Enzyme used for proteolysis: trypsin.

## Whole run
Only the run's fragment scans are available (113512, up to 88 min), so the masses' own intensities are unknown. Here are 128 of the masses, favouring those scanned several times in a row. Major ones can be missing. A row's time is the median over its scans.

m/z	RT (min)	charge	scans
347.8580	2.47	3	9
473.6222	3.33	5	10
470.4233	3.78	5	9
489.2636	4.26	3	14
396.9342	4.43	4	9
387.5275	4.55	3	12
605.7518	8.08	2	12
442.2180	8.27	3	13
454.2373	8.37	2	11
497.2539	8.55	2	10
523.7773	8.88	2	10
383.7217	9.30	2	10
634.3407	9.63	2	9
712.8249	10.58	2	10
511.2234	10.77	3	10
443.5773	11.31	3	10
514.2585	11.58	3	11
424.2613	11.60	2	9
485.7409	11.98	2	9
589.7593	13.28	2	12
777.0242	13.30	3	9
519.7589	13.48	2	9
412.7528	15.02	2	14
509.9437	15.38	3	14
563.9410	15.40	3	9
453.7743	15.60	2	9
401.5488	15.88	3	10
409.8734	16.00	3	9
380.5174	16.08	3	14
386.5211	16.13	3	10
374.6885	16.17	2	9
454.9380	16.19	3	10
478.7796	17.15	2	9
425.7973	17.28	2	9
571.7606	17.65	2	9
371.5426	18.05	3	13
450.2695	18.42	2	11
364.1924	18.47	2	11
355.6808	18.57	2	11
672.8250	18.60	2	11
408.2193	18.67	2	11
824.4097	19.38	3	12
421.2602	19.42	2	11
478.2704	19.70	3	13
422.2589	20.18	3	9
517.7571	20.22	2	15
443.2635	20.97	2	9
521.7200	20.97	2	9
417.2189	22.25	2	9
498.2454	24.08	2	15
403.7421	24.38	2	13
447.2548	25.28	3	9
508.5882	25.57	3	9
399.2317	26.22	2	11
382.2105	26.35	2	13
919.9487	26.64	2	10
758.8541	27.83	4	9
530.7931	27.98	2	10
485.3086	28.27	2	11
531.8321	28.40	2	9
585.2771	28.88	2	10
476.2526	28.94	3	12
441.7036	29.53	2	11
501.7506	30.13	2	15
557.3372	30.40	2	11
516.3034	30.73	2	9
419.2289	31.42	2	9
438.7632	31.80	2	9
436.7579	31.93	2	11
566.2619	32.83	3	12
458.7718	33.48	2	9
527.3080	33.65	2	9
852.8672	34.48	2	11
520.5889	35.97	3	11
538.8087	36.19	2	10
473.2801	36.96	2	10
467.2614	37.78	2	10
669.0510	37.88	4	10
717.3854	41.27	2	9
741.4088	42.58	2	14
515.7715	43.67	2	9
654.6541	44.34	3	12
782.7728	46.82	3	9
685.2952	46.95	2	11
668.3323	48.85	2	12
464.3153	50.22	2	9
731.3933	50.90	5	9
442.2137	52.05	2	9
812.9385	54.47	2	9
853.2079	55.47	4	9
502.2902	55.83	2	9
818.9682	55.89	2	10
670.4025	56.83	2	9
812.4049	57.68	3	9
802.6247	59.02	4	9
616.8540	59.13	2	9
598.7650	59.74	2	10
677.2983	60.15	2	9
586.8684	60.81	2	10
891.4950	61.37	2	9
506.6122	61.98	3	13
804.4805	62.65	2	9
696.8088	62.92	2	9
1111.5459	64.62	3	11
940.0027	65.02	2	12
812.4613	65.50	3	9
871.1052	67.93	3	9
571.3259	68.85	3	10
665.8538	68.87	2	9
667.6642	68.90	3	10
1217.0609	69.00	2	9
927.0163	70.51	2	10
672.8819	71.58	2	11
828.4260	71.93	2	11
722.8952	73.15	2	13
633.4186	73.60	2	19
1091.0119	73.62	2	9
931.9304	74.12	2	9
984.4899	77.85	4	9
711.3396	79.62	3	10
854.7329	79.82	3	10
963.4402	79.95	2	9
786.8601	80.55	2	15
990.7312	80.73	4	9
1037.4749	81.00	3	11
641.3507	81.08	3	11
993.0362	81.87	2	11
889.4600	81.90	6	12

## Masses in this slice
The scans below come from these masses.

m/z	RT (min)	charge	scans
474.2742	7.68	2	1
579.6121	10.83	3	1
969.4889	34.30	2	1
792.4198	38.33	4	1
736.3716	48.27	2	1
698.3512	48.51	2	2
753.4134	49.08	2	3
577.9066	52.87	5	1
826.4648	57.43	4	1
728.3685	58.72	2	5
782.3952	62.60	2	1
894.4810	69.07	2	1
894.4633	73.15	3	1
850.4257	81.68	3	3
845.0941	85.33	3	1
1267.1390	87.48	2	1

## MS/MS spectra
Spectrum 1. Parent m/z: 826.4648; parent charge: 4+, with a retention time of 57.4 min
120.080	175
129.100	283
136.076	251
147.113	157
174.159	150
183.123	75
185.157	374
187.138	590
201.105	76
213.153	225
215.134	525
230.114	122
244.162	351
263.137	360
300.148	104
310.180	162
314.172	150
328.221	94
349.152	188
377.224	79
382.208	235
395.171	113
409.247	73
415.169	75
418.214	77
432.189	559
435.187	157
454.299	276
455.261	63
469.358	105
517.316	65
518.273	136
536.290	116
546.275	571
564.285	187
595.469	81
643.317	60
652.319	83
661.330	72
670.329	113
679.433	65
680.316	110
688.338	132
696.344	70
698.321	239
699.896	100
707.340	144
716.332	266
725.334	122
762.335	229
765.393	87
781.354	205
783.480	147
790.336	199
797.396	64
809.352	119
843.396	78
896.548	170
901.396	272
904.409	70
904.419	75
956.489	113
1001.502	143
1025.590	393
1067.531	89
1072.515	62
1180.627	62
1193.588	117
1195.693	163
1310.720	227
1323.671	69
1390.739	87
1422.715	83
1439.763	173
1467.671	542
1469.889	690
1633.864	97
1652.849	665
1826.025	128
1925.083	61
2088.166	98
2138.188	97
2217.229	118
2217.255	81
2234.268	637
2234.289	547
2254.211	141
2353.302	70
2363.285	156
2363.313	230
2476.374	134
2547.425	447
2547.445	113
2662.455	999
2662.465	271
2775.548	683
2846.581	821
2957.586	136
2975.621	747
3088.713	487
Proposed peptide: TLLEAIDAIEPPTRPTDKPLRLPLQDVYK (0.99)
Labelled peaks: {"136.076": "imm. Y", "147.113": "y1", "310.180": "y2", "314.172": "internal-LEA", "328.221": "b3", "409.247": "y3", "1469.889": "y12", "2217.229": "y19-17", "2234.268": "y19", "2363.313": "y20", "2476.374": "y21", "2547.425": "y22", "2662.455": "y23", "2775.548": "y24", "2846.581": "y25", "2957.586": "y26-18", "2975.621": "y26", "3088.713": "y27"}

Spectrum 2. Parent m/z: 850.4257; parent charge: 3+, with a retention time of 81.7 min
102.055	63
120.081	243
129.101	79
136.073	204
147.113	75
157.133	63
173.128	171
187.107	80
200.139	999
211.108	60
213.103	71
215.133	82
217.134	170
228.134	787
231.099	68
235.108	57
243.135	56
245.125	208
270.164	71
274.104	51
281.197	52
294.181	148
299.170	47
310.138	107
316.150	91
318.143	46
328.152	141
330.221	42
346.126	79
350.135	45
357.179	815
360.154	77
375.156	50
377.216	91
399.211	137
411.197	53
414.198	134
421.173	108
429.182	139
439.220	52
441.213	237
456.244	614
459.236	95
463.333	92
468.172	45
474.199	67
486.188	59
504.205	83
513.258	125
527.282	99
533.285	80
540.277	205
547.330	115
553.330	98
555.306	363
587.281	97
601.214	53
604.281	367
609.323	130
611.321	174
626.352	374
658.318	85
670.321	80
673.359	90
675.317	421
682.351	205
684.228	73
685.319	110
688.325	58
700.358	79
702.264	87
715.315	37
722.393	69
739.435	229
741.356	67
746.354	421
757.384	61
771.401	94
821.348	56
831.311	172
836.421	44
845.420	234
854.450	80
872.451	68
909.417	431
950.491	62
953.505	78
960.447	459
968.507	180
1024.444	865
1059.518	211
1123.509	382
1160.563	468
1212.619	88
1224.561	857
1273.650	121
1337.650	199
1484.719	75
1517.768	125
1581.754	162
Proposed peptide: NIEVVAINDPFITVDYAAYM(ox)FK (0.99)
Labelled peaks: {"102.055": "imm. E", "120.081": "imm. F", "129.101": "y1-18", "136.073": "imm. Y", "147.113": "y1", "200.139": "a2", "211.108": "b2-17", "228.134": "b2", "235.108": "internal-YA", "243.135": "internal-IE", "294.181": "y2", "299.170": "internal-AIN", "316.150": "internal-TVD", "350.135": "internal-DYA", "357.179": "b3", "360.154": "internal-DPF", "377.216": "y3-64", "414.198": "internal-AIND", "421.173": "internal-DYAA", "439.220": "b4-17", "441.213": "y3", "456.244": "b4", "474.199": "internal-NDPF", "504.205": "y8-17^2", "555.306": "b5", "604.281": "y4", "609.323": "b6-17", "611.321": "y5-64", "626.352": "b6", "673.359": "internal-PFITVD", "675.317": "y5", "682.351": "y6-64", "739.435": "b7", "746.354": "y6", "845.420": "y7-64", "909.417": "y7", "950.491": "b9-18", "960.447": "y8-64", "968.507": "b9", "1024.444": "y8", "1059.518": "y9-64", "1123.509": "y9", "1160.563": "y10-64", "1212.619": "b11", "1224.561": "y10", "1273.650": "y11-64", "1337.650": "y11", "1484.719": "y12", "1517.768": "y13-64", "1581.754": "y13"}

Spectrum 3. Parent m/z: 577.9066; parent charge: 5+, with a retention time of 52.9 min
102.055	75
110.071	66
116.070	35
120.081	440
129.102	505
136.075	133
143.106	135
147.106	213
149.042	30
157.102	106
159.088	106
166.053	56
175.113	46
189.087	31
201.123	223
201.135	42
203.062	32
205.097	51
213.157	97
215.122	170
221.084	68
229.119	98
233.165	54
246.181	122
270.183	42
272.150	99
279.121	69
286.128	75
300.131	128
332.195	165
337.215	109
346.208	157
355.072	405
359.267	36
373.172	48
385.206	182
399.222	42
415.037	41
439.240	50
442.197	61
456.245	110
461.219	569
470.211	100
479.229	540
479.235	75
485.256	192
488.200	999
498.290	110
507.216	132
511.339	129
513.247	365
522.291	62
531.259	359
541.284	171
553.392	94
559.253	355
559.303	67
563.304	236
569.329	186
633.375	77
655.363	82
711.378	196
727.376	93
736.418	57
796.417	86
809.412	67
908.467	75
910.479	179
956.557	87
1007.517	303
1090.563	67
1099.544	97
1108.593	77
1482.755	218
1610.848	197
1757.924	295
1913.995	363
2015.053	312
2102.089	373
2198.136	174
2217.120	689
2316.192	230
Proposed peptide: LGVDIAVDSTGVFKELDSAQKHIDAGAK via the M+1 peak (0.99)
Labelled peaks: {"102.055": "imm. E", "110.071": "imm. H", "120.081": "imm. F", "129.102": "y1-18", "201.123": "y2-17", "270.183": "b3", "346.208": "y4", "373.172": "internal-AVDS", "385.206": "b4", "399.222": "internal-VDIA", "498.290": "b5", "563.304": "y11^2", "569.329": "b6", "711.378": "y7", "796.417": "y23^3", "1482.755": "y14", "1610.848": "y15", "1757.924": "y16", "1913.995": "y18", "2015.053": "y19", "2102.089": "y20", "2217.120": "y21", "2316.192": "y22"}

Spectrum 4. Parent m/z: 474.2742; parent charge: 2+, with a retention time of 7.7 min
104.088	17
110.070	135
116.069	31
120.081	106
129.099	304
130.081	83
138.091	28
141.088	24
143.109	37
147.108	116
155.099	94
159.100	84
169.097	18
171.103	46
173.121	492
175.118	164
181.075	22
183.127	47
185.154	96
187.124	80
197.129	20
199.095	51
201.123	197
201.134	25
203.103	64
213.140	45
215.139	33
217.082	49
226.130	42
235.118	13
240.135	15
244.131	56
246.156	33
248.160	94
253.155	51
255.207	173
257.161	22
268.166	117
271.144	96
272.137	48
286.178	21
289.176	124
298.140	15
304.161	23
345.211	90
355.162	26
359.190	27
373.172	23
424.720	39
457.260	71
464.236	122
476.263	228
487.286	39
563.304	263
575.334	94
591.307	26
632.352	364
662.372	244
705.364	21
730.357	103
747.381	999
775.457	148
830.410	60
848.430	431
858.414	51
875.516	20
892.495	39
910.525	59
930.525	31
Proposed peptide: ATLVVSETK (0.90)
Labelled peaks: {"248.160": "y2", "268.166": "b3-18", "286.178": "b3", "359.190": "y3-18", "464.236": "y4", "563.304": "y5", "662.372": "y6", "775.457": "y7"}

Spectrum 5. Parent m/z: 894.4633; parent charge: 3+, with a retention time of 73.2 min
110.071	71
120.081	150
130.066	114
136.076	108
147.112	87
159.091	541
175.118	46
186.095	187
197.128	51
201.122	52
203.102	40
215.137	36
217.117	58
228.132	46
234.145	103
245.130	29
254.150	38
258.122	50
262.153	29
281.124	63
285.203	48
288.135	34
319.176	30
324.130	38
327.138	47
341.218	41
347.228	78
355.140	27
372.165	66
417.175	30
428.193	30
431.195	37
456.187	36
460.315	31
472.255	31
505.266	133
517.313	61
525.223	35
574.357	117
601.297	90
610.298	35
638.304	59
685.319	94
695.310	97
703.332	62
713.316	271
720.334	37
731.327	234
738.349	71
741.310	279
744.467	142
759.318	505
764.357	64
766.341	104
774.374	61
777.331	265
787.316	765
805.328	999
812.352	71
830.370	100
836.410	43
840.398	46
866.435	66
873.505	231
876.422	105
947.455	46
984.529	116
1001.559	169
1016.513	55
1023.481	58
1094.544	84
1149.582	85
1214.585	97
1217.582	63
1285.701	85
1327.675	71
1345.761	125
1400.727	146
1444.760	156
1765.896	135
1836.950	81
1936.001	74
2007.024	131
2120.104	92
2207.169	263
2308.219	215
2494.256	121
Proposed peptide: ANWTSLAVAHDLN(deam)GNLQEAVNLLSK via the M+2 peak (0.90)
Labelled peaks: {"110.071": "imm. H", "147.112": "y1", "159.091": "imm. W", "217.117": "y2-17", "234.145": "y2", "324.130": "internal-AHD", "341.218": "internal-NLL", "347.228": "y3", "355.140": "b3-17", "372.165": "b3", "456.187": "b4-17", "460.315": "y4", "574.357": "y5", "744.467": "y7", "774.374": "b15-18^2", "873.505": "y8", "984.529": "y9-17", "1001.559": "y9", "1285.701": "y12", "1400.727": "y13", "1765.896": "y16", "1836.950": "y17", "1936.001": "y18", "2007.024": "y19", "2120.104": "y20", "2207.169": "y21", "2308.219": "y22", "2494.256": "y23"}

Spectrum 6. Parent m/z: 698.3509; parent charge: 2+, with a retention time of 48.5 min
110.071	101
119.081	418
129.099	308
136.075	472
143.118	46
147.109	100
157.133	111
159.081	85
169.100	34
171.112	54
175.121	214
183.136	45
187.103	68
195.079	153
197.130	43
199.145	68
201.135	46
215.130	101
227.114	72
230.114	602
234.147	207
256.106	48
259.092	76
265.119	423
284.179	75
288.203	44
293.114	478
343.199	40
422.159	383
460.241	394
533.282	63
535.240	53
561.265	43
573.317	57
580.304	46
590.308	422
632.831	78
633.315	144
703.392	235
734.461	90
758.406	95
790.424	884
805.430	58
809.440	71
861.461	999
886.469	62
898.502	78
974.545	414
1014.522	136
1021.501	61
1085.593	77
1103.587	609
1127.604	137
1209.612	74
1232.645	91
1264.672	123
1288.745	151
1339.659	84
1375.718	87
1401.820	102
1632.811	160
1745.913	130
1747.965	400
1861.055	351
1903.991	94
Proposed peptide: YEELASLGNMIR (0.99)
Labelled peaks: {"136.075": "imm. Y", "143.118": "internal-LG-28", "171.112": "internal-LG", "175.121": "y1", "259.092": "internal-EE", "265.119": "a2", "288.203": "y2", "293.114": "b2", "422.159": "b3", "533.282": "y4", "535.240": "b4", "590.308": "y5", "703.392": "y6", "790.424": "y7", "861.461": "y8", "974.545": "y9", "1103.587": "y10"}

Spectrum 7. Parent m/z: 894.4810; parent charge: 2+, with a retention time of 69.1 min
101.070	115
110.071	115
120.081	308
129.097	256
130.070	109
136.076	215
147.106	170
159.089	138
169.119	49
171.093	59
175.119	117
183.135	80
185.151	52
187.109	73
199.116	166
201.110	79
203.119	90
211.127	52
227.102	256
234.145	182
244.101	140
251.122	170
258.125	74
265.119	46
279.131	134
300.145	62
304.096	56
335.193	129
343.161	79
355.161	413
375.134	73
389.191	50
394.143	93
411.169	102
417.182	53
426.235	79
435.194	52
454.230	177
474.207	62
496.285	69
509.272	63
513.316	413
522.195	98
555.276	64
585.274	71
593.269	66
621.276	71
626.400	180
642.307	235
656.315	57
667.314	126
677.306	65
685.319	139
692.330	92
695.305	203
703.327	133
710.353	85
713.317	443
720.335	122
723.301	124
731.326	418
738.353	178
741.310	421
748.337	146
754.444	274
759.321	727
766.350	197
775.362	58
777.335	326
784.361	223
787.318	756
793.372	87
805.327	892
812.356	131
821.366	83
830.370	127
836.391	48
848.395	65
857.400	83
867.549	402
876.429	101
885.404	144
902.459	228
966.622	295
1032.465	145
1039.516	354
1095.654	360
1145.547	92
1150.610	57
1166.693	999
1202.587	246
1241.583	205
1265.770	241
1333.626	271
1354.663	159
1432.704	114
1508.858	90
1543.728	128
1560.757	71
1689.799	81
Proposed peptide: FMDQVAEVIQLPLQR via the M+1 peak (0.99)
Labelled peaks: {"101.070": "imm. Q", "120.081": "imm. F", "175.119": "y1", "251.122": "a2", "343.161": "internal-DQV", "375.134": "internal-MDQ", "394.143": "b3", "496.285": "y4-17", "513.316": "y4", "522.195": "b4", "621.276": "b5", "626.400": "y5", "754.444": "y6", "821.366": "b7", "867.549": "y7", "966.622": "y8", "1095.654": "y9", "1166.693": "y10", "1265.770": "y11", "1354.663": "b12-17", "1508.858": "y13"}

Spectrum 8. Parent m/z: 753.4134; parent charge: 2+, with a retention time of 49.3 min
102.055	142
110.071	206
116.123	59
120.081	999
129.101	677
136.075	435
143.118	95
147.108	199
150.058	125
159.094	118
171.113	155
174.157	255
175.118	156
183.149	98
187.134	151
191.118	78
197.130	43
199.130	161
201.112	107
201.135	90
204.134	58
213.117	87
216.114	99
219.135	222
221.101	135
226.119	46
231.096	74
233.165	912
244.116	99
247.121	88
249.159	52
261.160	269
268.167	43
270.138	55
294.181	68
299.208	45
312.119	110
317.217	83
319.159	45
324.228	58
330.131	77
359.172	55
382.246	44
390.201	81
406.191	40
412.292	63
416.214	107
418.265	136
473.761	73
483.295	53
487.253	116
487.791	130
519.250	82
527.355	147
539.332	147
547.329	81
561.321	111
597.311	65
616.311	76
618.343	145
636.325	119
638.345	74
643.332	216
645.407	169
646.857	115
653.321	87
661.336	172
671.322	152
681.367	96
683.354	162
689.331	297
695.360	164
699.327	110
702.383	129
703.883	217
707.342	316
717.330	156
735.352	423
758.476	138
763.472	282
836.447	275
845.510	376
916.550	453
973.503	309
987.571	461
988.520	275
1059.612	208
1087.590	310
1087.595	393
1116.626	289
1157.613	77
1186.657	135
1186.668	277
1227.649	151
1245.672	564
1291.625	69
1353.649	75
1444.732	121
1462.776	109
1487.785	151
Proposed peptide: FIEEAASLNLTGLK (0.99)
Labelled peaks: {"102.055": "imm. E", "120.081": "imm. F", "129.101": "y1-18", "233.165": "a2", "261.160": "b2", "299.208": "y3-18", "312.119": "internal-EEA-18", "317.217": "y3", "330.131": "internal-EEA", "390.201": "b3", "418.265": "y4", "519.250": "b4", "758.476": "y7", "845.510": "y8", "916.550": "y9", "987.571": "y10", "1116.626": "y11", "1227.649": "y12-18", "1245.672": "y12"}

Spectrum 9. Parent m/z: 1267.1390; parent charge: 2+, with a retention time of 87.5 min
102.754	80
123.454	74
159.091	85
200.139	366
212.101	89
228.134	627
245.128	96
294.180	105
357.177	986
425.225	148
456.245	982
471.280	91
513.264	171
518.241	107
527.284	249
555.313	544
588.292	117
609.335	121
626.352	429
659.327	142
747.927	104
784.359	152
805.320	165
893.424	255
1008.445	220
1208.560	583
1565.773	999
Against scan 2, this peptide measures about 15.99 Da lighter. Shared peaks include that scan's b2, b3, b4, b5, b6 and y2. Moved by the same mass: that scan's y3 to 425.225, y4 to 588.292, y5 to 659.327, y7 to 893.424, y8 to 1008.445.
Proposed peptide: NIEVVAINDPFITVDYAAYMFK (0.99)
Labelled peaks: {"200.139": "a2", "228.134": "b2", "245.128": "internal-PF", "294.180": "y2", "357.177": "b3", "425.225": "y3", "456.245": "b4", "555.313": "b5", "588.292": "y4", "609.335": "b6-17", "626.352": "b6", "659.327": "y5", "893.424": "y7", "1008.445": "y8", "1208.560": "y10", "1565.773": "y13"}

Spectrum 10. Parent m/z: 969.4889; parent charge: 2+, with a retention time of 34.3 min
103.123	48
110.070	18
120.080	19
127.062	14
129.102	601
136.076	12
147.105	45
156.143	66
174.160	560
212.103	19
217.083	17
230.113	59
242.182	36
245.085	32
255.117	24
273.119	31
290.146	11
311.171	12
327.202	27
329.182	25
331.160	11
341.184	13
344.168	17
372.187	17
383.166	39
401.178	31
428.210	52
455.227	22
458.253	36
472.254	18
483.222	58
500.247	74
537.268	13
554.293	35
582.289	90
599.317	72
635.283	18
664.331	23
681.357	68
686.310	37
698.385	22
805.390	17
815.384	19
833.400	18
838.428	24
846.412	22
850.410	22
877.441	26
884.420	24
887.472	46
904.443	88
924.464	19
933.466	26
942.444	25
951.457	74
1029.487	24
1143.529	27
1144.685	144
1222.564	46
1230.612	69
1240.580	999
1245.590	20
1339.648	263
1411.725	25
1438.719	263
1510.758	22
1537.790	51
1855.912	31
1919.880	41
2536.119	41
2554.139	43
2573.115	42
Proposed peptide: GNTQVVVPNLTESYSSSR (0.90)
Labelled peaks: {"136.076": "imm. Y", "212.103": "internal-PN", "217.083": "internal-ES", "230.113": "internal-TQ", "273.119": "b3", "311.171": "internal-VPN", "327.202": "internal-QVV", "329.182": "internal-TQV", "383.166": "b4-18", "401.178": "b4", "472.254": "a5", "483.222": "b5-17", "500.247": "b5", "582.289": "b6-17", "599.317": "b6", "681.357": "b7-17", "686.310": "y6", "698.385": "b7", "1029.487": "y9", "1143.529": "y10", "1222.564": "y11-18", "1240.580": "y11", "1339.648": "y12", "1438.719": "y13", "1537.790": "y14"}

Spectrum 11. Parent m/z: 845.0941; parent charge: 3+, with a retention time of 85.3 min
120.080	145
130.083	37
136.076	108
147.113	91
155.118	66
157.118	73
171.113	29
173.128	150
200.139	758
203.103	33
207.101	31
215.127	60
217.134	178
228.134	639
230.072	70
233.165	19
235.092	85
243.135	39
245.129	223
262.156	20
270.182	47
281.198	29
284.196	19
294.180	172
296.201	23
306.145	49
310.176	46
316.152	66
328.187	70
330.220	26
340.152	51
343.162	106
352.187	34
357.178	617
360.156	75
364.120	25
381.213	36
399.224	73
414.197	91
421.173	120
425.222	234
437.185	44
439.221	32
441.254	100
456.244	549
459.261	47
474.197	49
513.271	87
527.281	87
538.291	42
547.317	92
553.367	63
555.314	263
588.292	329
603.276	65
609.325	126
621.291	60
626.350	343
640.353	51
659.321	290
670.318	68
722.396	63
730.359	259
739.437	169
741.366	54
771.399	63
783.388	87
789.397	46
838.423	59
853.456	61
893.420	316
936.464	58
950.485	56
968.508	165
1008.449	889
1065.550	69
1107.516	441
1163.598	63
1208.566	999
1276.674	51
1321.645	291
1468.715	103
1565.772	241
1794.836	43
Same neutral mass as scan 9, at another charge, but 2 min earlier. The peaks in common include scan 9's b6, y2, y3, y5, y7, y8, y10 and y13.
Proposed peptide: NIEVVAINDPFITVDYAAYMFK (0.99)
Labelled peaks: {"120.080": "imm. F", "136.076": "imm. Y", "147.113": "y1", "171.113": "internal-VA", "200.139": "a2", "217.134": "internal-PF-28", "228.134": "b2", "243.135": "internal-IE", "245.129": "internal-PF", "270.182": "internal-VVA", "284.196": "internal-VAI", "294.180": "y2", "306.145": "internal-YAA", "310.176": "internal-EVV-18", "316.152": "internal-TVD", "328.187": "internal-EVV", "340.152": "b3-17", "343.162": "internal-IND", "357.178": "b3", "360.156": "internal-DPF", "399.224": "internal-EVVA", "414.197": "internal-AIND", "421.173": "internal-DYAA", "425.222": "y3", "437.185": "internal-AAYM", "439.221": "b4-17", "456.244": "b4", "459.261": "internal-PFIT", "474.197": "internal-NDPF", "538.291": "b5-17", "555.314": "b5", "609.325": "b6-17", "626.350": "b6", "659.321": "y5", "730.359": "y6", "739.437": "b7", "783.388": "y13^2", "893.420": "y7", "950.485": "b9-18", "968.508": "b9", "1008.449": "y8", "1065.550": "b10", "1107.516": "y9", "1208.566": "y10", "1321.645": "y11", "1468.715": "y12", "1565.772": "y13", "1794.836": "y15"}
Probable co-eluting peptide: M(ox)SQMESSIETIINIFHQYSVR/3 at m/z 843.74, with y6 789.397, y7 936.464, y9 1163.598, y10 1276.674

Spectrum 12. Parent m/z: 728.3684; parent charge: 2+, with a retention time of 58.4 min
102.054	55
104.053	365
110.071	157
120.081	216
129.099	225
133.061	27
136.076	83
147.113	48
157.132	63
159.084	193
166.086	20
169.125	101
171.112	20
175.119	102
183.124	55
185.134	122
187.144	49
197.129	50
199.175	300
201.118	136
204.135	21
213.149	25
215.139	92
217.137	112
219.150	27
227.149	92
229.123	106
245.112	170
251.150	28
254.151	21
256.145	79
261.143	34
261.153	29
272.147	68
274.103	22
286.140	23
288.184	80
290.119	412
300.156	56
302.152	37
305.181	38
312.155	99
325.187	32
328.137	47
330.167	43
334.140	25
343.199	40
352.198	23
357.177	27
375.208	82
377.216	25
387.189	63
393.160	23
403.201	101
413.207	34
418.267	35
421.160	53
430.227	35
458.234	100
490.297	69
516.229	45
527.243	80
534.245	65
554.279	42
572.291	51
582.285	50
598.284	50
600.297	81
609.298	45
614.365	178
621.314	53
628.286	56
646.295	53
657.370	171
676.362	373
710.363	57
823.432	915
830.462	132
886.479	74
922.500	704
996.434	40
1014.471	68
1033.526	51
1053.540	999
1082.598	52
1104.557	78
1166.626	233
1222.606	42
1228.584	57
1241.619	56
Proposed peptide: TGMIMVFGEITTR (0.99)
Labelled peaks: {"102.054": "imm. E", "104.053": "imm. M", "120.081": "imm. F", "175.119": "y1", "187.144": "internal-IT-28", "197.129": "internal-IT-18", "215.139": "internal-IT", "290.119": "b3", "300.156": "internal-GEI", "302.152": "internal-GMI", "334.140": "internal-FGE", "375.208": "a4", "377.216": "y3", "403.201": "b4", "490.297": "y4", "516.229": "b5-18", "534.245": "b5", "676.362": "y6", "823.432": "y7", "922.500": "y8", "1053.540": "y9", "1166.626": "y10"}

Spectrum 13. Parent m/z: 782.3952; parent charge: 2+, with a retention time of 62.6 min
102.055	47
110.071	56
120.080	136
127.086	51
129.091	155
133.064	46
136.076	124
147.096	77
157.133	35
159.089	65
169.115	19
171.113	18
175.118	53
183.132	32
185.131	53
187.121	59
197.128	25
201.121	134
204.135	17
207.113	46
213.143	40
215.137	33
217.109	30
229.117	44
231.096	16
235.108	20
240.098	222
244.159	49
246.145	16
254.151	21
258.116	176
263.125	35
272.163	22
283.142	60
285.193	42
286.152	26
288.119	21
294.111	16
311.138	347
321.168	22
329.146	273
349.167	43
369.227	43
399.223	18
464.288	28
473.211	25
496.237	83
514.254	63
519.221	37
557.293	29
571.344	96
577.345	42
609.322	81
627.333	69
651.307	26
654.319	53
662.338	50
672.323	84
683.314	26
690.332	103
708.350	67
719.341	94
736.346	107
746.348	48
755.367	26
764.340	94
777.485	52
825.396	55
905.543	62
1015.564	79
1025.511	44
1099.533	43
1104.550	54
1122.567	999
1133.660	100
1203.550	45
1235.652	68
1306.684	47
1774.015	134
Proposed peptide: EQAIPSITDIFSDK (0.99)
Labelled peaks: {"102.055": "a1", "120.080": "imm. F", "197.128": "internal-IT-18", "201.121": "internal-SI", "207.113": "internal-FS-28", "215.137": "internal-IT", "229.117": "internal-DI", "235.108": "internal-FS", "240.098": "b2-18", "311.138": "b3-18", "329.146": "b3", "349.167": "y3", "399.223": "internal-PSIT", "496.237": "y4", "609.322": "y5", "627.333": "internal-PSITDI", "825.396": "y7", "1025.511": "y9", "1104.550": "y10-18", "1122.567": "y10", "1235.652": "y11", "1306.684": "y12"}

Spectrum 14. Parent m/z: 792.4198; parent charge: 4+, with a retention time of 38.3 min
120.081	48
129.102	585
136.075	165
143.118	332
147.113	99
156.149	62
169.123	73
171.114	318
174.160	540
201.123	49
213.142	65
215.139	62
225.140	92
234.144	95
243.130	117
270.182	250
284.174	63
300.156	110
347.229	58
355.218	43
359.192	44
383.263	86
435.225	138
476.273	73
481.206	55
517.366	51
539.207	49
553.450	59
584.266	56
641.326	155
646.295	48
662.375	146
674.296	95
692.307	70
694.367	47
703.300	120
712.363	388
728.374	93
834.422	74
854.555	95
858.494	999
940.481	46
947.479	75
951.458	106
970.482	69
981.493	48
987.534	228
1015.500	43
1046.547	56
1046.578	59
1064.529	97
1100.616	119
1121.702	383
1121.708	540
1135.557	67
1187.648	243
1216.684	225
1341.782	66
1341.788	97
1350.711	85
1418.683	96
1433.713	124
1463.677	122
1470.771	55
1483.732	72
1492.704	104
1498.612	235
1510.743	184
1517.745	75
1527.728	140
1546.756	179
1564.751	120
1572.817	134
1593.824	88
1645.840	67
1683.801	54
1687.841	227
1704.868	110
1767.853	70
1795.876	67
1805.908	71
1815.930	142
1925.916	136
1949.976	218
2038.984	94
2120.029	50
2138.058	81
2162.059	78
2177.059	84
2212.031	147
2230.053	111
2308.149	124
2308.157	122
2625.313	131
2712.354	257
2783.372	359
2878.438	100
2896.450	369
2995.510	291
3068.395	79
Proposed peptide: unassigned

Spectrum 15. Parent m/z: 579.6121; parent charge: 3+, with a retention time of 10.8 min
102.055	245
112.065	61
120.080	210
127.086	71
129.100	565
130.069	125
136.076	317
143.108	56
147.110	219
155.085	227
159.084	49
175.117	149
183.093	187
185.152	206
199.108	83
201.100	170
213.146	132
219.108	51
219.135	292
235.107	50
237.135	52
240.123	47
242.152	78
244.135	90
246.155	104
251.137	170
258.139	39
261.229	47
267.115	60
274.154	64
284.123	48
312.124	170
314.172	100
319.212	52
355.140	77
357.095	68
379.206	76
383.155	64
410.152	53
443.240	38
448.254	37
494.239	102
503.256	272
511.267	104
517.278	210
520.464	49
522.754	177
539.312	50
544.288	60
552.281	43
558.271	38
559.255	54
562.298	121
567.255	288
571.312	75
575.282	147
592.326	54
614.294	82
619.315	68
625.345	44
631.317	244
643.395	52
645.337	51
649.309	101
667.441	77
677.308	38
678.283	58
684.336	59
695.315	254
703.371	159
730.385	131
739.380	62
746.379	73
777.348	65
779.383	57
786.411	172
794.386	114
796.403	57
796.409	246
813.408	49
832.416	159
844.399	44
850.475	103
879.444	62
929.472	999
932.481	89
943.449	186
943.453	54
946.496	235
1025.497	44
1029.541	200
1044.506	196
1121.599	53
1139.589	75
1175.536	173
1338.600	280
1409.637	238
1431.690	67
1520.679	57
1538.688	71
Proposed peptide: LQHVNFGM(ox)VQGM(ox)STR (0.99)
Labelled peaks: {"120.080": "imm. F", "175.117": "y1", "242.152": "b2", "379.206": "b3", "503.256": "y5-64", "567.255": "y5", "575.282": "b5-17", "592.326": "b5", "614.294": "b11^2", "631.317": "y6-64", "677.308": "y6-18", "678.283": "y6-17", "695.315": "y6", "730.385": "y7-64", "739.380": "b6", "777.348": "y7-17", "779.383": "b7-17", "794.386": "y7", "796.409": "b7", "879.444": "b8-64", "943.449": "b8", "1025.497": "b9-17"}
Probable co-eluting peptide: EAEAYMDPEKAEEAR/3 at m/z 580.26, with y2 246.155, y6 703.371, y7 832.416, y8 929.472, y10 1175.536, y11 1338.600, y12 1409.637, y13 1538.688

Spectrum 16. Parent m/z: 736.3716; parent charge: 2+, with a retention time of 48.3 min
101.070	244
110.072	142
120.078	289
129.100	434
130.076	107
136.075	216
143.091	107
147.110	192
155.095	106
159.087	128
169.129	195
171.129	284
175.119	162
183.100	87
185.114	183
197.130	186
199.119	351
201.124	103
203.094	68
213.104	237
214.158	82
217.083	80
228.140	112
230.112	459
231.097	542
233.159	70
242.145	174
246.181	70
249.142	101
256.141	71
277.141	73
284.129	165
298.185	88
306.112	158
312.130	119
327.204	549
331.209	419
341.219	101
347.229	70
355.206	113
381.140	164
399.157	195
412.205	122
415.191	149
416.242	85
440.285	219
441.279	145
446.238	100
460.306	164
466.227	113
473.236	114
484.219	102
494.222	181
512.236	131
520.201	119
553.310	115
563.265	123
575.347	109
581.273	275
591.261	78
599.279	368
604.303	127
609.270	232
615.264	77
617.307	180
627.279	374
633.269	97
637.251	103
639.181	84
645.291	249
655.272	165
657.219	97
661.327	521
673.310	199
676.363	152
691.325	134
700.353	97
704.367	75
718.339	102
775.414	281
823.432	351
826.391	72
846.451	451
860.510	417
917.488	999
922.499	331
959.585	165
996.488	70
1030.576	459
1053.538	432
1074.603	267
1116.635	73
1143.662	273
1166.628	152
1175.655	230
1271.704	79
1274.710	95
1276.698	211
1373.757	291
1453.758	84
Against scan 12, this peptide measures about 16.01 Da heavier. Recurring here: scan 12's y1, y6, y7, y8, y9 and y10.
Proposed peptide: TGM(ox)IMVFGEITTR (0.90)
Labelled peaks: {"175.119": "y1", "306.112": "b3", "676.363": "y6", "704.367": "parent-64^2", "823.432": "y7", "922.499": "y8", "1053.538": "y9", "1166.628": "y10"}
Probable co-eluting peptide: VPTTDVSVVDLTVK/2 at m/z 736.92, with b2 197.130, y2 246.181, y3 347.229, b7 700.353, y8 860.510, y9 959.585, y10 1074.603, y11 1175.655, y12 1276.698, y13 1373.757

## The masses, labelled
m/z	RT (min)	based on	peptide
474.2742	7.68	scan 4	ATLVVSETK
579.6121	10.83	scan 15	LQHVNFGM(ox)VQGM(ox)STR
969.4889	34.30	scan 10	GNTQVVVPNLTESYSSSR
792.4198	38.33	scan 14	unassigned
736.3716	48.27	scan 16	TGM(ox)IMVFGEITTR
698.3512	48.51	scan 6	YEELASLGNMIR
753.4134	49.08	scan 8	FIEEAASLNLTGLK
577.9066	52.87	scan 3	LGVDIAVDSTGVFKELDSAQKHIDAGAK via the M+1 peak
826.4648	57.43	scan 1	TLLEAIDAIEPPTRPTDKPLRLPLQDVYK
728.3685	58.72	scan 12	TGMIMVFGEITTR
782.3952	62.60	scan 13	EQAIPSITDIFSDK
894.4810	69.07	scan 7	FMDQVAEVIQLPLQR via the M+1 peak
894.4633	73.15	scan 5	ANWTSLAVAHDLN(deam)GNLQEAVNLLSK via the M+2 peak
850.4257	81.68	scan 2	NIEVVAINDPFITVDYAAYM(ox)FK
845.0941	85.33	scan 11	NIEVVAINDPFITVDYAAYMFK
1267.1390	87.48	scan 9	NIEVVAINDPFITVDYAAYMFK